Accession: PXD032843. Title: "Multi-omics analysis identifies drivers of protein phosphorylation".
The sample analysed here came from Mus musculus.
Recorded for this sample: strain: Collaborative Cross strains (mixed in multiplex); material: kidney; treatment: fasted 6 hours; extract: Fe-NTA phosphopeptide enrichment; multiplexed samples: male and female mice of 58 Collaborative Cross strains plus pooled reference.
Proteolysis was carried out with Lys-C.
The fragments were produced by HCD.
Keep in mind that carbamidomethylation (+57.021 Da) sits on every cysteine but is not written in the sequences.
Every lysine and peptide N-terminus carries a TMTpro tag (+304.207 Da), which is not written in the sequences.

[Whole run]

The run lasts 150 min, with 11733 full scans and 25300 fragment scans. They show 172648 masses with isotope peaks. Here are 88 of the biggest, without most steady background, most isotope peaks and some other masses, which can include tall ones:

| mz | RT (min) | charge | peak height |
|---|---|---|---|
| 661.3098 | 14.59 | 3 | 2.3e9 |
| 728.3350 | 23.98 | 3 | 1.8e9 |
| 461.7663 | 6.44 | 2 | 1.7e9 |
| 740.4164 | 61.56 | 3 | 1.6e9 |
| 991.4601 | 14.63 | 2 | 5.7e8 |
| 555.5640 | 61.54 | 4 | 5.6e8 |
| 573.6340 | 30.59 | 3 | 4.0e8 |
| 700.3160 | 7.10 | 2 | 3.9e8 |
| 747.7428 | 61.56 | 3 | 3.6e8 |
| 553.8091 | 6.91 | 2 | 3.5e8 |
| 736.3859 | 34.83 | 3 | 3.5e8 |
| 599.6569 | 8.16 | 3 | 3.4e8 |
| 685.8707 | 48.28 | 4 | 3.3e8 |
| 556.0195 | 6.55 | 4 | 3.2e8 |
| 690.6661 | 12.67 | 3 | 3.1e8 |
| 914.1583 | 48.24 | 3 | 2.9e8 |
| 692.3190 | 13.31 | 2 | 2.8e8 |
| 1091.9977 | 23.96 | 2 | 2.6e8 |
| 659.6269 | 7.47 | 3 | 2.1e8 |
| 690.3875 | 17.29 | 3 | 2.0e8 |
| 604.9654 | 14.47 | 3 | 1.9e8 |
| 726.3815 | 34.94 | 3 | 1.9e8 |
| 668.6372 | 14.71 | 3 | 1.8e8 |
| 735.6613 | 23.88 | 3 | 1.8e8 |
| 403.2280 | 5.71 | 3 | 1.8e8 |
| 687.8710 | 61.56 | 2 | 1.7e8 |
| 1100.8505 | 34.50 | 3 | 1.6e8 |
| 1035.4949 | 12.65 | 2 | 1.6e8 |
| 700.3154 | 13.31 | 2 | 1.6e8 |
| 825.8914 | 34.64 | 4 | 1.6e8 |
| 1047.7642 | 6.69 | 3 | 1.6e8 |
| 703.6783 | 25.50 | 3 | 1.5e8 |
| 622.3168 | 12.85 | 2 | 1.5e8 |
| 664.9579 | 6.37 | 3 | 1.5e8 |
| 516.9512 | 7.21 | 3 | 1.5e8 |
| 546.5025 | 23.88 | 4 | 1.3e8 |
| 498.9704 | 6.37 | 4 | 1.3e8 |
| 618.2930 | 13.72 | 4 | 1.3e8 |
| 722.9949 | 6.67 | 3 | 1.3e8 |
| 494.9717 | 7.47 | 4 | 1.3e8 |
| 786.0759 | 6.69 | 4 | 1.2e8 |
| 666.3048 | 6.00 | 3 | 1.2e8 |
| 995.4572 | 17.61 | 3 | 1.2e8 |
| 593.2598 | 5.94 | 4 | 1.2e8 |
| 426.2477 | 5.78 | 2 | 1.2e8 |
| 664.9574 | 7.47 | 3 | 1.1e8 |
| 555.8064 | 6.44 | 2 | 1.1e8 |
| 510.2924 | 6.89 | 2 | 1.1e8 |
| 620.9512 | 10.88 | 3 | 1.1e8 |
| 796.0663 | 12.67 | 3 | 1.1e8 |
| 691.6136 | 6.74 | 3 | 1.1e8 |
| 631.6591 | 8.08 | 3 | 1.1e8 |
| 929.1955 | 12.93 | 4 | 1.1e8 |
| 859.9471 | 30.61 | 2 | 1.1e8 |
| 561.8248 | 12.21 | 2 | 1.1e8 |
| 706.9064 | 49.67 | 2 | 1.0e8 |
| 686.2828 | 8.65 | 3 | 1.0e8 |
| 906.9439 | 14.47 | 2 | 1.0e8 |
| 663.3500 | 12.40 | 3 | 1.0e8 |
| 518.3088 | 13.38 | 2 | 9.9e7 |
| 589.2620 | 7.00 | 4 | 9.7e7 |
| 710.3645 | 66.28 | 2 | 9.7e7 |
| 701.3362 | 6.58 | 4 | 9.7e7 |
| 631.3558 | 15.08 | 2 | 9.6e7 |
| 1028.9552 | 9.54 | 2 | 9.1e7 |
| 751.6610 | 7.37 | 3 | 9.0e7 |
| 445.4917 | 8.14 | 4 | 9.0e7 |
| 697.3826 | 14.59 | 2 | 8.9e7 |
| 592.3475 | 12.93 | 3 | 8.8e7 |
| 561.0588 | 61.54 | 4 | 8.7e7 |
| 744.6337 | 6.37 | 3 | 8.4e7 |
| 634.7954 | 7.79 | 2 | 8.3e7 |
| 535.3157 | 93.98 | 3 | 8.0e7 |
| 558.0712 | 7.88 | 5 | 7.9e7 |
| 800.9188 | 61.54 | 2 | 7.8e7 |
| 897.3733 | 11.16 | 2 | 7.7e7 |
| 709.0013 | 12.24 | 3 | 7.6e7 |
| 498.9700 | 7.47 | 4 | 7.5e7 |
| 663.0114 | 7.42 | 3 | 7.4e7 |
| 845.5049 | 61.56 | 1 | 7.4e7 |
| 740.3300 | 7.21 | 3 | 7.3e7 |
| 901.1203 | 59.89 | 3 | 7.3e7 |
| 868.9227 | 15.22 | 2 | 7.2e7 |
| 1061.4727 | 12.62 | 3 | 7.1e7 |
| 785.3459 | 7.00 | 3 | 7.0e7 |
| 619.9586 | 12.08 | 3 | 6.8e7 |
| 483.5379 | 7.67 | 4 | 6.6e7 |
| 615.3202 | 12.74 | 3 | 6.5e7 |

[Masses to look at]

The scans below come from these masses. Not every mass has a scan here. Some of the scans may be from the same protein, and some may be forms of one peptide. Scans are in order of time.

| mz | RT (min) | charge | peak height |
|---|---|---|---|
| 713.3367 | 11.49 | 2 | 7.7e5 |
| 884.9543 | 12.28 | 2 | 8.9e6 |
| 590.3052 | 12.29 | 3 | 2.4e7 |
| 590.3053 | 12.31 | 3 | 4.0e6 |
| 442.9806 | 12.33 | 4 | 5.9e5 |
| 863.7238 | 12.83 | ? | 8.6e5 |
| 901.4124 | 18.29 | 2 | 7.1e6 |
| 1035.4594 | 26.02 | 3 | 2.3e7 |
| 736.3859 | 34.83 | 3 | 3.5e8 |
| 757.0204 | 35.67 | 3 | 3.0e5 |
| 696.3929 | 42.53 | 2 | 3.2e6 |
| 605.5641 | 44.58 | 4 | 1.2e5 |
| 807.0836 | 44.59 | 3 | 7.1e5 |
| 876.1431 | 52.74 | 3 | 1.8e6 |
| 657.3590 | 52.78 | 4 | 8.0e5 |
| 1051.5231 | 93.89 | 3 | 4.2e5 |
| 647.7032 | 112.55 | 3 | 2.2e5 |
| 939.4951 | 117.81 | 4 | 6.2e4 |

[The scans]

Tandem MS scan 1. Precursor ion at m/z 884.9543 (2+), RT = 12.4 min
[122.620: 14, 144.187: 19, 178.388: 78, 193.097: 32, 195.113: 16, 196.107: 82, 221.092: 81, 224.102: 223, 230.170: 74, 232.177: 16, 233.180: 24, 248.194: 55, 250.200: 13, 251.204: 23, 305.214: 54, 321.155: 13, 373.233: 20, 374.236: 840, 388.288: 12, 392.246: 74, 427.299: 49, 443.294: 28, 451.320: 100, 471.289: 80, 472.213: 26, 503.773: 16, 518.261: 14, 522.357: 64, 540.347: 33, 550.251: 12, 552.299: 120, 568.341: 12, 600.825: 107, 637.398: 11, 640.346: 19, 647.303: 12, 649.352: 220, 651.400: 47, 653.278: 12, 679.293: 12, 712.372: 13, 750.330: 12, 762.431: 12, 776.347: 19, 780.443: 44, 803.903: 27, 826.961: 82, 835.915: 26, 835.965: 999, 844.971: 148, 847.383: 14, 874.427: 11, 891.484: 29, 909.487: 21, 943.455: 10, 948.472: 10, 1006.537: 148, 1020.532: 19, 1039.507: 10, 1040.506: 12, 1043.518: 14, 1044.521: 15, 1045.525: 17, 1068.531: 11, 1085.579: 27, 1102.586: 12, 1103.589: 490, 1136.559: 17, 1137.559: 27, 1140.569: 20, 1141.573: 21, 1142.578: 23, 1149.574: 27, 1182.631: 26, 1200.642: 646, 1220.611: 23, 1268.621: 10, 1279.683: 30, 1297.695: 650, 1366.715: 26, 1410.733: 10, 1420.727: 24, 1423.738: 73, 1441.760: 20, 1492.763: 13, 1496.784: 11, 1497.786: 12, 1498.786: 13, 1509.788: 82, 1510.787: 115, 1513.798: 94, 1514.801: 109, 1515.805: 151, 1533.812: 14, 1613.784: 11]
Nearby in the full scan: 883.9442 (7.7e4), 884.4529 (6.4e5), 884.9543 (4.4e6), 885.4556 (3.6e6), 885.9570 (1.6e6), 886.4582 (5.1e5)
Assigned peaks: 451.320 y1, 522.357 y2, 651.400 y3, 780.443 y4, 909.487 y5, 1006.537 y6, 503.773 y6(2+), 1103.589 y7, 552.299 y7(2+), 1200.642 y8, 600.825 y8(2+), 1297.695 y9, 649.352 y9(2+), 472.213 b1, 762.431 y4-H2O, 1085.579 y7-H2O, 1182.631 y8-H2O, 1279.683 y9-H2O, 640.346 y9-H2O(2+), 471.289 b2-H3PO4, 568.341 b3-H3PO4, 891.484 b6-H3PO4, 1020.532 b7-H3PO4, 1149.574 b8-H3PO4, 1220.611 b9-H3PO4, 835.965 precursor-H3PO4(2+), 195.113 internal-PP, 518.261 internal-PPPPE, 550.251 internal-PPPEE, 647.303 internal-PPPPEE, 653.278 internal-PPEEEA, 679.293 internal-PPPEEE, 305.214 intact tag
First choice: S(+79.97)PPPPEEEAK (near certain)
Protein: Heterogeneous nuclear ribonucleoprotein U-like protein 2 (Hnrnpul2, Q00PI9)

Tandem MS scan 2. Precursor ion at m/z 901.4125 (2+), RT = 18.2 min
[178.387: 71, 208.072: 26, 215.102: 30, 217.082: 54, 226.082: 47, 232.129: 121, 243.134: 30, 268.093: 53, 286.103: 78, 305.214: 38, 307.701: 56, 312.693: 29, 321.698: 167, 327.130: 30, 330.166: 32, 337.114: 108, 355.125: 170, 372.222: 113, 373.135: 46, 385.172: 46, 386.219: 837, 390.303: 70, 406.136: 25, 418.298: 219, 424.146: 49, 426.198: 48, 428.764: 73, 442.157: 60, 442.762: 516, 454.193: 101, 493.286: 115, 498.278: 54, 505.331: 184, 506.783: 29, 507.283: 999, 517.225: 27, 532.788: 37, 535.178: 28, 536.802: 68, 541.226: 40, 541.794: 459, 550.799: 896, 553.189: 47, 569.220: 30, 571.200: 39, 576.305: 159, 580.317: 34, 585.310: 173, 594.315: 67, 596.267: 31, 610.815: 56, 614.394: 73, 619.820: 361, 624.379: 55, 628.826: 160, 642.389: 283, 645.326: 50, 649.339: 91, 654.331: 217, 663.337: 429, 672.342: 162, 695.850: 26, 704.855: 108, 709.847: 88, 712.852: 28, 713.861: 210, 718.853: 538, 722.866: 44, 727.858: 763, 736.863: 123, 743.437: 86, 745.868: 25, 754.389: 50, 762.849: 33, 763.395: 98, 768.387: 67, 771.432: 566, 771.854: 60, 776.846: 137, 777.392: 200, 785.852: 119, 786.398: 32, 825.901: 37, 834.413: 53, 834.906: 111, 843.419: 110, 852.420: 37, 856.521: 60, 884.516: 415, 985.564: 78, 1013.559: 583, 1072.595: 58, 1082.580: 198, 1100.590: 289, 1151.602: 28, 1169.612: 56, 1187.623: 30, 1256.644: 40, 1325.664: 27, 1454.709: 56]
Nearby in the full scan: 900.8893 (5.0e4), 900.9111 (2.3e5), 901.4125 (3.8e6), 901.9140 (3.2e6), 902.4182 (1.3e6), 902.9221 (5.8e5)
Assigned peaks: 232.129 y2, 418.298 b1, 505.331 b2, 642.389 b3, 771.432 b4, 884.516 b5, 1013.559 b6, 507.283 b6(2+), 1100.590 b7, 550.799 b7(2+), 1187.623 b8, 594.315 b8(2+), 785.852 b11(2+), 215.102 y2-NH3, 517.225 y5-H3PO4, 624.379 b3-H2O, 498.278 b6-H2O(2+), 1082.580 b7-H2O, 541.794 b7-H2O(2+), 1169.612 b8-H2O, 585.310 b8-H2O(2+), 1256.644 b9-H3PO4, 628.826 b9-H3PO4(2+), 672.342 b10-H3PO4(2+), 736.863 b11-H3PO4(2+), 776.846 b11-H2O(2+), 786.398 b12-H3PO4(2+), 390.303 a1, 614.394 a3, 743.437 a4, 856.521 a5, 985.564 a6, 1072.595 a7, 852.420 precursor-H3PO4(2+), 217.082 internal-ES, 243.134 internal-EL, 330.166 internal-LES, 305.214 intact tag
First choice: ISHELESSS(+79.97)SEVN (likely) / ISHELESSSS(+79.97)EVN (long shot)
Protein: Osteopontin (Spp1, P10923)

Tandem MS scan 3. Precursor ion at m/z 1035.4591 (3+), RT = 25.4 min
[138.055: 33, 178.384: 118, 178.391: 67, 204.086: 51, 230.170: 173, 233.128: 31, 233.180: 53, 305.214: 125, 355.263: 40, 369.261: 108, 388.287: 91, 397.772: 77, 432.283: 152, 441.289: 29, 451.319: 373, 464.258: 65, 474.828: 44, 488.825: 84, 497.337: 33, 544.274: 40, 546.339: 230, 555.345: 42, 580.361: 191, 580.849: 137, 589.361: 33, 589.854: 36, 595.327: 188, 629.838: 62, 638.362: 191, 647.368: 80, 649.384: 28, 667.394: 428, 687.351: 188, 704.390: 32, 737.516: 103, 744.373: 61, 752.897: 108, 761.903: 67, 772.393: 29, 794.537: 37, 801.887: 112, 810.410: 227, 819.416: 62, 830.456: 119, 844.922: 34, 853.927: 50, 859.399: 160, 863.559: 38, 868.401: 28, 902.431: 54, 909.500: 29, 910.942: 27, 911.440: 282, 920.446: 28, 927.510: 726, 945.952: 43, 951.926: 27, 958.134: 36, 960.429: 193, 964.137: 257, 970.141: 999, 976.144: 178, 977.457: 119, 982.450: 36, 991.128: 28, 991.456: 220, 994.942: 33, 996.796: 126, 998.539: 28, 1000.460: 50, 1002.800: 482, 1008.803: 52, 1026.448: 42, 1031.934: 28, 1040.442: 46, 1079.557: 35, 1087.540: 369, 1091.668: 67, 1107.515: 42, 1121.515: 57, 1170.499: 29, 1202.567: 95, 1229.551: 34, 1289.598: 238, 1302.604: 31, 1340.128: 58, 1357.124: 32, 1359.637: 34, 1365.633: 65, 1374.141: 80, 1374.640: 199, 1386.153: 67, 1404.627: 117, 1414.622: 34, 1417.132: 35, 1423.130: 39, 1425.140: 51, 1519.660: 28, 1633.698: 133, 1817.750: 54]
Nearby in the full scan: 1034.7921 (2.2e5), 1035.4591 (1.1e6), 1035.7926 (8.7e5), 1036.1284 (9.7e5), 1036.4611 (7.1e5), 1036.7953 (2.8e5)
Assigned peaks: 451.319 y1, 580.361 y2, 667.394 y3, 830.456 y4, 927.510 y5, 464.258 y5(2+), 1087.540 y6, 544.274 y6(2+), 1202.567 y7, 1289.598 y8, 1404.627 y9, 1519.660 y10, 1633.698 y11, 737.516 b1, 369.261 b1(2+), 794.537 b2, 397.772 b2(2+), 595.327 b5(2+), 649.384 y3-H2O, 909.500 y5-H2O, 1817.750 y13-H3PO4, 863.559 b3-H3PO4, 432.283 b3-H3PO4(2+), 488.825 b4-H3PO4(2+), 1091.668 b5-H3PO4, 546.339 b5-H3PO4(2+), 629.838 b6-H3PO4(2+), 687.351 b7-H3PO4(2+), 744.373 b8-H3PO4(2+), 801.887 b9-H3PO4(2+), 859.399 b10-H3PO4(2+), 960.429 b12-H3PO4(2+), 1040.442 b13-H3PO4(2+), 1170.499 b15-H3PO4(2+), 1002.800 precursor-H3PO4(3+), 305.214 intact tag
First choice: KGS(+79.97)LDS(+79.97)DNDDSDCPYSEK (near certain)
Protein: Electrogenic sodium bicarbonate cotransporter 1 (Slc4a4, O88343)

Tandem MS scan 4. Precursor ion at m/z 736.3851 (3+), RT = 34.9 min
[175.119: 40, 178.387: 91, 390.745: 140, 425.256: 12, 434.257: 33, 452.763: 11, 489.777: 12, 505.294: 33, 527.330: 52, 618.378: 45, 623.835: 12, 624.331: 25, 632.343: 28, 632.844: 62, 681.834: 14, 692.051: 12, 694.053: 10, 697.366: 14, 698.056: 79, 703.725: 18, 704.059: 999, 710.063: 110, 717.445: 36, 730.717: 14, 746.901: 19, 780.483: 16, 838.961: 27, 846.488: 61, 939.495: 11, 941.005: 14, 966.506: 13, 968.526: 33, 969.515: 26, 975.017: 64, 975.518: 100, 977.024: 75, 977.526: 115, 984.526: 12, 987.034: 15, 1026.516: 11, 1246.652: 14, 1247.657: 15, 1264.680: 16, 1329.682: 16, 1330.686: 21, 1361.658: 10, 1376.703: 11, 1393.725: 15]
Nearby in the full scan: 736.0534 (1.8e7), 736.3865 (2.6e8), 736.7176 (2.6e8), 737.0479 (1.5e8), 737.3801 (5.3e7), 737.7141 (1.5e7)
Assigned peaks: none
First choice: unknown

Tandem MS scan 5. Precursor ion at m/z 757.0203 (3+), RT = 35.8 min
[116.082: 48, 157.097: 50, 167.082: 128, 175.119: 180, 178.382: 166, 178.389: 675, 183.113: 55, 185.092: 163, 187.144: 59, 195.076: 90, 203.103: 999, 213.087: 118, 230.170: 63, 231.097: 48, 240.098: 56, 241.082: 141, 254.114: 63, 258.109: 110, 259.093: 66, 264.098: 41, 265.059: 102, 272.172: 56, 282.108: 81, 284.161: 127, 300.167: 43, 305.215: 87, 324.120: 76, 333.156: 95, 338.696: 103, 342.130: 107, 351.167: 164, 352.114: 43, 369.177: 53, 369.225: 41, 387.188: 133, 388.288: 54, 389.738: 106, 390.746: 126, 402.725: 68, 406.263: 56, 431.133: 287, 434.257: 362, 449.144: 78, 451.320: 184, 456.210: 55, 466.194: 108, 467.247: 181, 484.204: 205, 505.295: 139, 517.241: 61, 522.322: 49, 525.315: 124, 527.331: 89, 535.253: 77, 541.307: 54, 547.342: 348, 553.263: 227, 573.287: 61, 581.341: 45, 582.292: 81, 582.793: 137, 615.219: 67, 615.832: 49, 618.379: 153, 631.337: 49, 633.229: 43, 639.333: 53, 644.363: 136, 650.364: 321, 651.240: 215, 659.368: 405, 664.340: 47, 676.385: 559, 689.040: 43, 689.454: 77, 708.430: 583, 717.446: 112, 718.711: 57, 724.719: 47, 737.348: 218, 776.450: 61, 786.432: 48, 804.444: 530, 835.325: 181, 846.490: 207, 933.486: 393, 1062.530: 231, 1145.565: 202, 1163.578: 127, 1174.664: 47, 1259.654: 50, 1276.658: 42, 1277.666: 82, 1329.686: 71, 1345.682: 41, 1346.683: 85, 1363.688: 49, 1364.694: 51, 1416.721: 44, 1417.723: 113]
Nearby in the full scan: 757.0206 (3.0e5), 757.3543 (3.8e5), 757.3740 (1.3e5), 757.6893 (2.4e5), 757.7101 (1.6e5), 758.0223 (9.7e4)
Assigned peaks: 203.103 y2, 387.188 y4, 651.240 y6, 835.325 y8, 434.257 b1, 547.342 b2, 676.385 b3, 804.444 b4, 933.486 b5, 1062.530 b6, 1163.578 b7, 1276.658 b8, 1363.688 b9, 185.092 y2-H2O, 369.177 y4-H2O, 456.210 y5-H3PO4, 553.263 y6-H3PO4, 633.229 y6-H2O, 737.348 y8-H3PO4, 786.432 b4-H2O, 1145.565 b7-H2O, 1345.682 b9-H2O, 1416.721 b10-H2O, 406.263 a1, 776.450 a4, 213.087 internal-ET-H2O, 231.097 internal-ET, 240.098 internal-EQ-H2O, 241.082 internal-EE-H2O, 258.109 internal-EQ, 259.093 internal-EE, 265.059 internal-PS(+79.97), 449.144 internal-PSPS(+79.97), 305.215 intact tag, 1364.694 b9 isotope
First choice: EIEQEETLSAPSPS(+79.97)PSPS (likely) / EIEQEETLSAPSPSPS(+79.97)PS (long shot)
Protein: Growth arrest-specific protein 2 (Gas2, P11862)

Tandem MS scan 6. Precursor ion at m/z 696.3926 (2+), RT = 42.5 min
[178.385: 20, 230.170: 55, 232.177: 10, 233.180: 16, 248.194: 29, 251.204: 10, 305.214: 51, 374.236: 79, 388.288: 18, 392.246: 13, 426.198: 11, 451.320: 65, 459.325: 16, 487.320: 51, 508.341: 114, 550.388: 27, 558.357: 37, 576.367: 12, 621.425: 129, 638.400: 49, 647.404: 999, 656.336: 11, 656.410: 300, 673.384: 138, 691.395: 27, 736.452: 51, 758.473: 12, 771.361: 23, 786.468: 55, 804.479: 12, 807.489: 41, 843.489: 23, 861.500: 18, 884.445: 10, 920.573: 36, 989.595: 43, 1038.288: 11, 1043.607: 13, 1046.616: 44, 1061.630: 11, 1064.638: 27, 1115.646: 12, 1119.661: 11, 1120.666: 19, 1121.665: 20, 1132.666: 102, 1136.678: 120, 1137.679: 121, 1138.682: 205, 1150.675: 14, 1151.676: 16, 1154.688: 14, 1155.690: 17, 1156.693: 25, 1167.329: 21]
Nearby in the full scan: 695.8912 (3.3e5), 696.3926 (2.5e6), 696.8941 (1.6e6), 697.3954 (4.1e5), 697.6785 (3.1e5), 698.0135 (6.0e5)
Assigned peaks: 451.320 y1, 508.341 y2, 621.425 y3, 736.452 y4, 807.489 y5, 920.573 y6, 656.336 b3, 771.361 b4, 884.445 b5, 487.320 b2-H3PO4, 558.357 b3-H3PO4, 673.384 b4-H3PO4, 786.468 b5-H3PO4, 843.489 b6-H3PO4, 647.404 precursor-H3PO4(2+), 305.214 intact tag
First choice: S(+79.97)LADIGK (near certain)
Protein: Electrogenic sodium bicarbonate cotransporter 1 (Slc4a4, O88343) (or a close relative)

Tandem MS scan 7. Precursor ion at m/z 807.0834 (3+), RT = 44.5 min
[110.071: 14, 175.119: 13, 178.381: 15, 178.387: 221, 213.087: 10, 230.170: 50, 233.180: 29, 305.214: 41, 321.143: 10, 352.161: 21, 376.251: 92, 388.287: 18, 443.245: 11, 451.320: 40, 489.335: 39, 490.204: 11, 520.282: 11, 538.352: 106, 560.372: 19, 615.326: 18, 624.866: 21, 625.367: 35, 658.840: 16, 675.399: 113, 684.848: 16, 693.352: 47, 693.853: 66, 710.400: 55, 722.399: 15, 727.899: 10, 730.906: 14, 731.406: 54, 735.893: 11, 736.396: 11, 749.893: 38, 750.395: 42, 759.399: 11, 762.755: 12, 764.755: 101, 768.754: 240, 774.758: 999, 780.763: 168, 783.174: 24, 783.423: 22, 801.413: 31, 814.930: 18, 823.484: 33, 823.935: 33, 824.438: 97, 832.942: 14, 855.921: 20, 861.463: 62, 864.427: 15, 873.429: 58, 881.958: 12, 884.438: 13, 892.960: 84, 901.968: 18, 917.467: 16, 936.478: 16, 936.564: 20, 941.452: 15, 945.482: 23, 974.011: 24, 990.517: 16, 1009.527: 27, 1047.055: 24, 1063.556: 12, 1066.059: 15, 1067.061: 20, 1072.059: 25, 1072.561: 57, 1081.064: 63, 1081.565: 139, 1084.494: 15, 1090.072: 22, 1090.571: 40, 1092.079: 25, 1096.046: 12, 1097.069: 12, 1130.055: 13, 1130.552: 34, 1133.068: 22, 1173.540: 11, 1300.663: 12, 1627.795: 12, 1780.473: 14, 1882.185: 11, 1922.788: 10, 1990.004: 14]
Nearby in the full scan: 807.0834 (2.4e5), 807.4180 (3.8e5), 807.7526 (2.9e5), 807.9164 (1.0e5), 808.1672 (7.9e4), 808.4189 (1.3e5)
Assigned peaks: 451.320 y1, 538.352 y2, 710.400 y4, 823.484 y5, 936.564 y6, 376.251 b1, 489.335 b2, 560.372 b3, 675.399 b4, 861.463 b6, 615.326 b9(2+), 658.840 b10(2+), 941.452 b15(2+), 624.866 y9-H3PO4(2+), 730.906 y11-H3PO4(2+), 823.935 y13-H3PO4(2+), 749.893 b12-H3PO4(2+), 801.413 precursor-NH3(3+), 305.214 intact tag, 750.395 b12-H3PO4(2+) isotope
First choice: ALADGEPDRSS(+79.97)LLGDSK (very likely) / ALADGEPDRS(+79.97)SLLGDSK (long shot)
Protein: Oxysterol-binding protein-related protein 8 (Osbpl8, B9EJ86)

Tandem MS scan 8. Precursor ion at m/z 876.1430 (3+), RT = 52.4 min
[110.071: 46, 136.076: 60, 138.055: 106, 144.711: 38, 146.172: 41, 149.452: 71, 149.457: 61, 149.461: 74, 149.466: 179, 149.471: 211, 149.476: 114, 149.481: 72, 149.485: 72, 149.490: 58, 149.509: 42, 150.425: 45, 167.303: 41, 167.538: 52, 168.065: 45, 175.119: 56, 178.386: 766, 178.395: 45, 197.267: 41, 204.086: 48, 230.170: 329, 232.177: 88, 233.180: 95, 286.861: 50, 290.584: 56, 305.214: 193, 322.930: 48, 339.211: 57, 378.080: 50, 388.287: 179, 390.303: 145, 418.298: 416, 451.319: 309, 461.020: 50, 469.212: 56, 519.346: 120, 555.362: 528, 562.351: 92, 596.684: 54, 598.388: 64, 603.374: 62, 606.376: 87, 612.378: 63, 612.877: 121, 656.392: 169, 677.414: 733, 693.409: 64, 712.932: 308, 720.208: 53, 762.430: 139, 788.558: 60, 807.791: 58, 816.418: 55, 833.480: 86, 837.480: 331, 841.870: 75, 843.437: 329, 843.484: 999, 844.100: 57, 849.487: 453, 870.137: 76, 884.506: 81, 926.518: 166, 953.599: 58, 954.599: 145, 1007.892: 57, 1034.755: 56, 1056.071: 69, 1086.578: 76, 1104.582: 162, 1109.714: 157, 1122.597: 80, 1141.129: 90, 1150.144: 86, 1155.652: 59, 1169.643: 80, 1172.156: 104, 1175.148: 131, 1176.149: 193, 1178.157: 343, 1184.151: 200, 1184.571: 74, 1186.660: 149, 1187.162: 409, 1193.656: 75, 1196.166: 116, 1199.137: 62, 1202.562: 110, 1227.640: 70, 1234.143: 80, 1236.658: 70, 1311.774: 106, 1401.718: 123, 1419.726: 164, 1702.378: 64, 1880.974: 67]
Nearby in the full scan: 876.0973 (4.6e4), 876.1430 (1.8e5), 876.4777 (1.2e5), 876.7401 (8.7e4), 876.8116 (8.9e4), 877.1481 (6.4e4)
Assigned peaks: 451.319 y1, 677.414 y3, 339.211 y3(2+), 1109.714 y4, 555.362 y4(2+), 612.877 y5(2+), 1311.774 y6, 656.392 y6(2+), 712.932 y7(2+), 418.298 b1, 519.346 b2, 606.376 b3, 693.409 b4, 1202.562 b8, 562.351 y2-H2O, 1056.071 y14-H3PO4(2+), 762.430 b5-H3PO4, 1104.582 b8-H3PO4, 1419.726 b11-H3PO4, 926.518 b12-H3PO4(2+), 390.303 a1, 843.484 precursor-H3PO4(3+), 870.137 precursor-H2O(3+), 305.214 intact tag
First choice: LTSSS(+79.97)LNDISDKPEK (very likely) / LTSS(+79.97)SLNDISDKPEK (long shot)
Protein: Electrogenic sodium bicarbonate cotransporter 1 (Slc4a4, O88343)

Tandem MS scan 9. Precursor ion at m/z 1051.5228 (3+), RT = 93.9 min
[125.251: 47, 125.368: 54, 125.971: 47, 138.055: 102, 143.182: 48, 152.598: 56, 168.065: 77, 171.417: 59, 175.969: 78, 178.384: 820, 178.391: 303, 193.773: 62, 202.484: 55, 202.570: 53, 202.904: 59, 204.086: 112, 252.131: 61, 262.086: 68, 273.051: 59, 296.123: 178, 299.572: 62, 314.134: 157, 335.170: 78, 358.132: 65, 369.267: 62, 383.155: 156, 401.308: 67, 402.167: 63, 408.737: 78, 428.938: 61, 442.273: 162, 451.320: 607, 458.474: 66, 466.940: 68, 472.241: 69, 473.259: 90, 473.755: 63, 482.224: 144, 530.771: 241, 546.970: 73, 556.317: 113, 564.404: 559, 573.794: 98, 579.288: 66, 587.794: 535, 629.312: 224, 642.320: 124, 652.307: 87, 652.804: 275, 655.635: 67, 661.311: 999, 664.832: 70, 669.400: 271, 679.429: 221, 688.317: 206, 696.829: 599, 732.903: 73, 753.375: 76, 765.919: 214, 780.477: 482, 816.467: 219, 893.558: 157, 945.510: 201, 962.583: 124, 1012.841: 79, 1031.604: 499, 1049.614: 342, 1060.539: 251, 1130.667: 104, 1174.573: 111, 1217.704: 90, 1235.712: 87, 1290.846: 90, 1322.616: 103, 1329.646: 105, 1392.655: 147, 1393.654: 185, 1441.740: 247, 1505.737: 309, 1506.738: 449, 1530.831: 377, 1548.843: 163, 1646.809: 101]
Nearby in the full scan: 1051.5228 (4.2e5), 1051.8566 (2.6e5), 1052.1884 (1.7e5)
Assigned peaks: 451.320 y1, 564.404 y2, 679.429 y3, 780.477 y4, 893.558 y5, 1646.809 y12, 442.273 b1, 556.317 b2, 669.400 b3, 816.467 b4, 408.737 b4(2+), 945.510 b5, 473.259 b5(2+), 1060.539 b6, 530.771 b6(2+), 1174.573 b7, 587.794 b7(2+), 661.311 b8(2+), 1392.655 b9, 696.829 b9(2+), 1505.737 b10, 753.375 b10(2+), 962.583 y6-H2O, 1049.614 y7-H3PO4, 1235.712 y9-H3PO4, 1548.843 y12-H3PO4, 652.307 b8-H2O(2+), 652.804 b8-NH3(2+), 688.317 b9-NH3(2+), 1441.740 b10-CH4SO, 262.086 internal-NM(+15.99), 296.123 internal-PSE-H2O, 314.134 internal-PSE, 473.755 b5(2+) isotope, 1393.654 b9 isotope, 1506.738 b10 isotope
First choice: HNLFEDNM(+15.99)ALPSESVS(+79.97)SLTDLK with an M+1 precursor (very likely) / HNLFEDNM(+15.99)ALPSES(+79.97)VSSLTDLK with an M+1 precursor (long shot)
Protein: Protein Niban 1 (Niban1, Q3UW53)

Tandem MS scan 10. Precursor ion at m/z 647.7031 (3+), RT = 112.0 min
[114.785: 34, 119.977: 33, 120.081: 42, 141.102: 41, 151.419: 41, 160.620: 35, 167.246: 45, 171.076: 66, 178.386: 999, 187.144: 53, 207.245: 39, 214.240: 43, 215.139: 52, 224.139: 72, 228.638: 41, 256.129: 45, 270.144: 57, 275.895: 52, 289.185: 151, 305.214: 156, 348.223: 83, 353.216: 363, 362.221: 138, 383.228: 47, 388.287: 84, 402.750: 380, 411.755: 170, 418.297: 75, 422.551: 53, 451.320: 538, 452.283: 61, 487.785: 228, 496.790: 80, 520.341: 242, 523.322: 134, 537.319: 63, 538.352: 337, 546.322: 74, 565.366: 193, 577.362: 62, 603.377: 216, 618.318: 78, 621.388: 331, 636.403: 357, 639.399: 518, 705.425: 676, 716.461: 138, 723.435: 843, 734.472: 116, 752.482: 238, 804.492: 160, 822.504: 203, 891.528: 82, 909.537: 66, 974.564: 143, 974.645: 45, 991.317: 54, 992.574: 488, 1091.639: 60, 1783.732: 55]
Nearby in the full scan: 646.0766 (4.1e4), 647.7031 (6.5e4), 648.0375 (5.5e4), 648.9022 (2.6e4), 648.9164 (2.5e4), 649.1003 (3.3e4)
Assigned peaks: 451.320 y1, 538.352 y2, 639.399 y3, 752.482 y4, 452.283 b1, 565.366 b2, 636.403 b3, 723.435 b4, 822.504 b5, 909.537 b6, 520.341 y2-H2O, 621.388 y3-H2O, 734.472 y4-H2O, 705.425 b4-H2O, 804.492 b5-H2O, 891.528 b6-H2O, 992.574 b7-H3PO4, 1091.639 b8-H3PO4, 187.144 internal-LT-CO, 215.139 internal-LT, 120.081 immonium F, 305.214 intact tag
First choice: FLASVST(+79.97)VLTSK (toss-up) / FIASVST(+79.97)VLTSK (toss-up) / FLASVS(+79.97)TVLTSK (long shot)
Protein: Hemoglobin subunit alpha (Hba, P01942) (or a close relative)

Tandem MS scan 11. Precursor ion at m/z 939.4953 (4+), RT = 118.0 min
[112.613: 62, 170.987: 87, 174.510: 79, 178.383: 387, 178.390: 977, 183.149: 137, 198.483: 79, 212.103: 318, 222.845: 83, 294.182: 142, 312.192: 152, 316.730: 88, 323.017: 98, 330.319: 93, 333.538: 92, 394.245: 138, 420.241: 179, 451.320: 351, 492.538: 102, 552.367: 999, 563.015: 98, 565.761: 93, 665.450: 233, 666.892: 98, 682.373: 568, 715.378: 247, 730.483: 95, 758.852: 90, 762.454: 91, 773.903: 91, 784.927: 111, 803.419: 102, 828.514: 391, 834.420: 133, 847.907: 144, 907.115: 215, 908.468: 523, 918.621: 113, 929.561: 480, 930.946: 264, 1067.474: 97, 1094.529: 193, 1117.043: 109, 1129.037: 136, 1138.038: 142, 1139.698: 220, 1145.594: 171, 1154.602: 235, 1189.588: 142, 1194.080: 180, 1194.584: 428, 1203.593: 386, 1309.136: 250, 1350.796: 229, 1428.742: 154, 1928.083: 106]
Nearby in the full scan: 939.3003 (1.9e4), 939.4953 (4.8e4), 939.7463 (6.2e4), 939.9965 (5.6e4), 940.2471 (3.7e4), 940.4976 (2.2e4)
Assigned peaks: 451.320 y1, 552.367 y2, 665.450 y3, 828.514 y4, 929.561 y5, 1139.698 y7, 1350.796 y9, 420.241 b1, 682.373 b3, 908.468 b5, 847.907 b12(2+), 666.892 y9-H2O(2+), 1428.742 b10-H3PO4, 930.946 b14-H2O(2+), 1138.038 b18-NH3(2+), 1194.080 b19-H2O(2+), 1194.584 b19-NH3(2+), 212.103 internal-PN, 294.182 internal-PIT-H2O, 312.192 internal-PIT
First choice: DVYPEPPSRT(+79.97)PAPSPQTSLPNPITYLTK (toss-up) / DVYPEPPS(+79.97)RTPAPSPQTSLPNPITYLTK (long shot) / DVYPEPPSRTPAPS(+79.97)PQTSLPNPITYLTK (long shot)
Protein: NADH dehydrogenase [ubiquinone] 1 beta subcomplex subunit 10 (Ndufb10, Q9DCS9)

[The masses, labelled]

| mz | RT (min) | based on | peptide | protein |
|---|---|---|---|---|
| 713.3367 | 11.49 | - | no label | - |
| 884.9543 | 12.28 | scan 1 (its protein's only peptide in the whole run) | S(+79.97)PPPPEEEAK | Hnrnpul2 (rests on one peptide) |
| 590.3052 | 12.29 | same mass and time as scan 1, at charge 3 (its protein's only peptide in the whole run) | S(+79.97)PPPPEEEAK | Hnrnpul2 (rests on one peptide) |
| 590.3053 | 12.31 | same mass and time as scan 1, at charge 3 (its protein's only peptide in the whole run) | S(+79.97)PPPPEEEAK | Hnrnpul2 (rests on one peptide) |
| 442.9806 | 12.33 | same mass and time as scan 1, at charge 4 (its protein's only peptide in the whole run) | S(+79.97)PPPPEEEAK | Hnrnpul2 (rests on one peptide) |
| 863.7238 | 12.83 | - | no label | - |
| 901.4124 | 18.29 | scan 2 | ISHELESSS(+79.97)SEVN (site uncertain) | Spp1 |
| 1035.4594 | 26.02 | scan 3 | KGS(+79.97)LDS(+79.97)DNDDSDCPYSEK | Slc4a4 |
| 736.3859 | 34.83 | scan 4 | no label | - |
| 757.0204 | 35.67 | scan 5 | EIEQEETLSAPSPS(+79.97)PSPS (site uncertain) | Gas2 |
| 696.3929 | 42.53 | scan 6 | S(+79.97)LADIGK | Slc4a4 (or a close relative) |
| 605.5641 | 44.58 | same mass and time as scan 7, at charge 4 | ALADGEPDRSS(+79.97)LLGDSK (site uncertain) | Osbpl8 |
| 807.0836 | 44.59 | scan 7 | ALADGEPDRSS(+79.97)LLGDSK (site uncertain) | Osbpl8 |
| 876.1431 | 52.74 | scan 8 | LTSSS(+79.97)LNDISDKPEK (site uncertain) | Slc4a4 |
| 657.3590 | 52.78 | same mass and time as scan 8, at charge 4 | LTSSS(+79.97)LNDISDKPEK (site uncertain) | Slc4a4 |
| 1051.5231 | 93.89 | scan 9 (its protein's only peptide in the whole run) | HNLFEDNM(+15.99)ALPSESVS(+79.97)SLTDLK with an M+1 precursor (site uncertain) | Niban1 (rests on one peptide) |
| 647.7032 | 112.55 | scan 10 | FLASVST(+79.97)VLTSK (site uncertain) | Hba (or a close relative) |
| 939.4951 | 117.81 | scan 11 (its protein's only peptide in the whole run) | DVYPEPPSRT(+79.97)PAPSPQTSLPNPITYLTK (site uncertain) | Ndufb10 (rests on one peptide) |

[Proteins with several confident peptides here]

- Scans 3, 6 and 8: 3 peptides of Electrogenic sodium bicarbonate cotransporter 1 (Slc4a4, O88343). These scans cover residues 223-229, 253-267 and 1024-1041 of its 1079 residues. 1 of the peptides could also come from a close relative.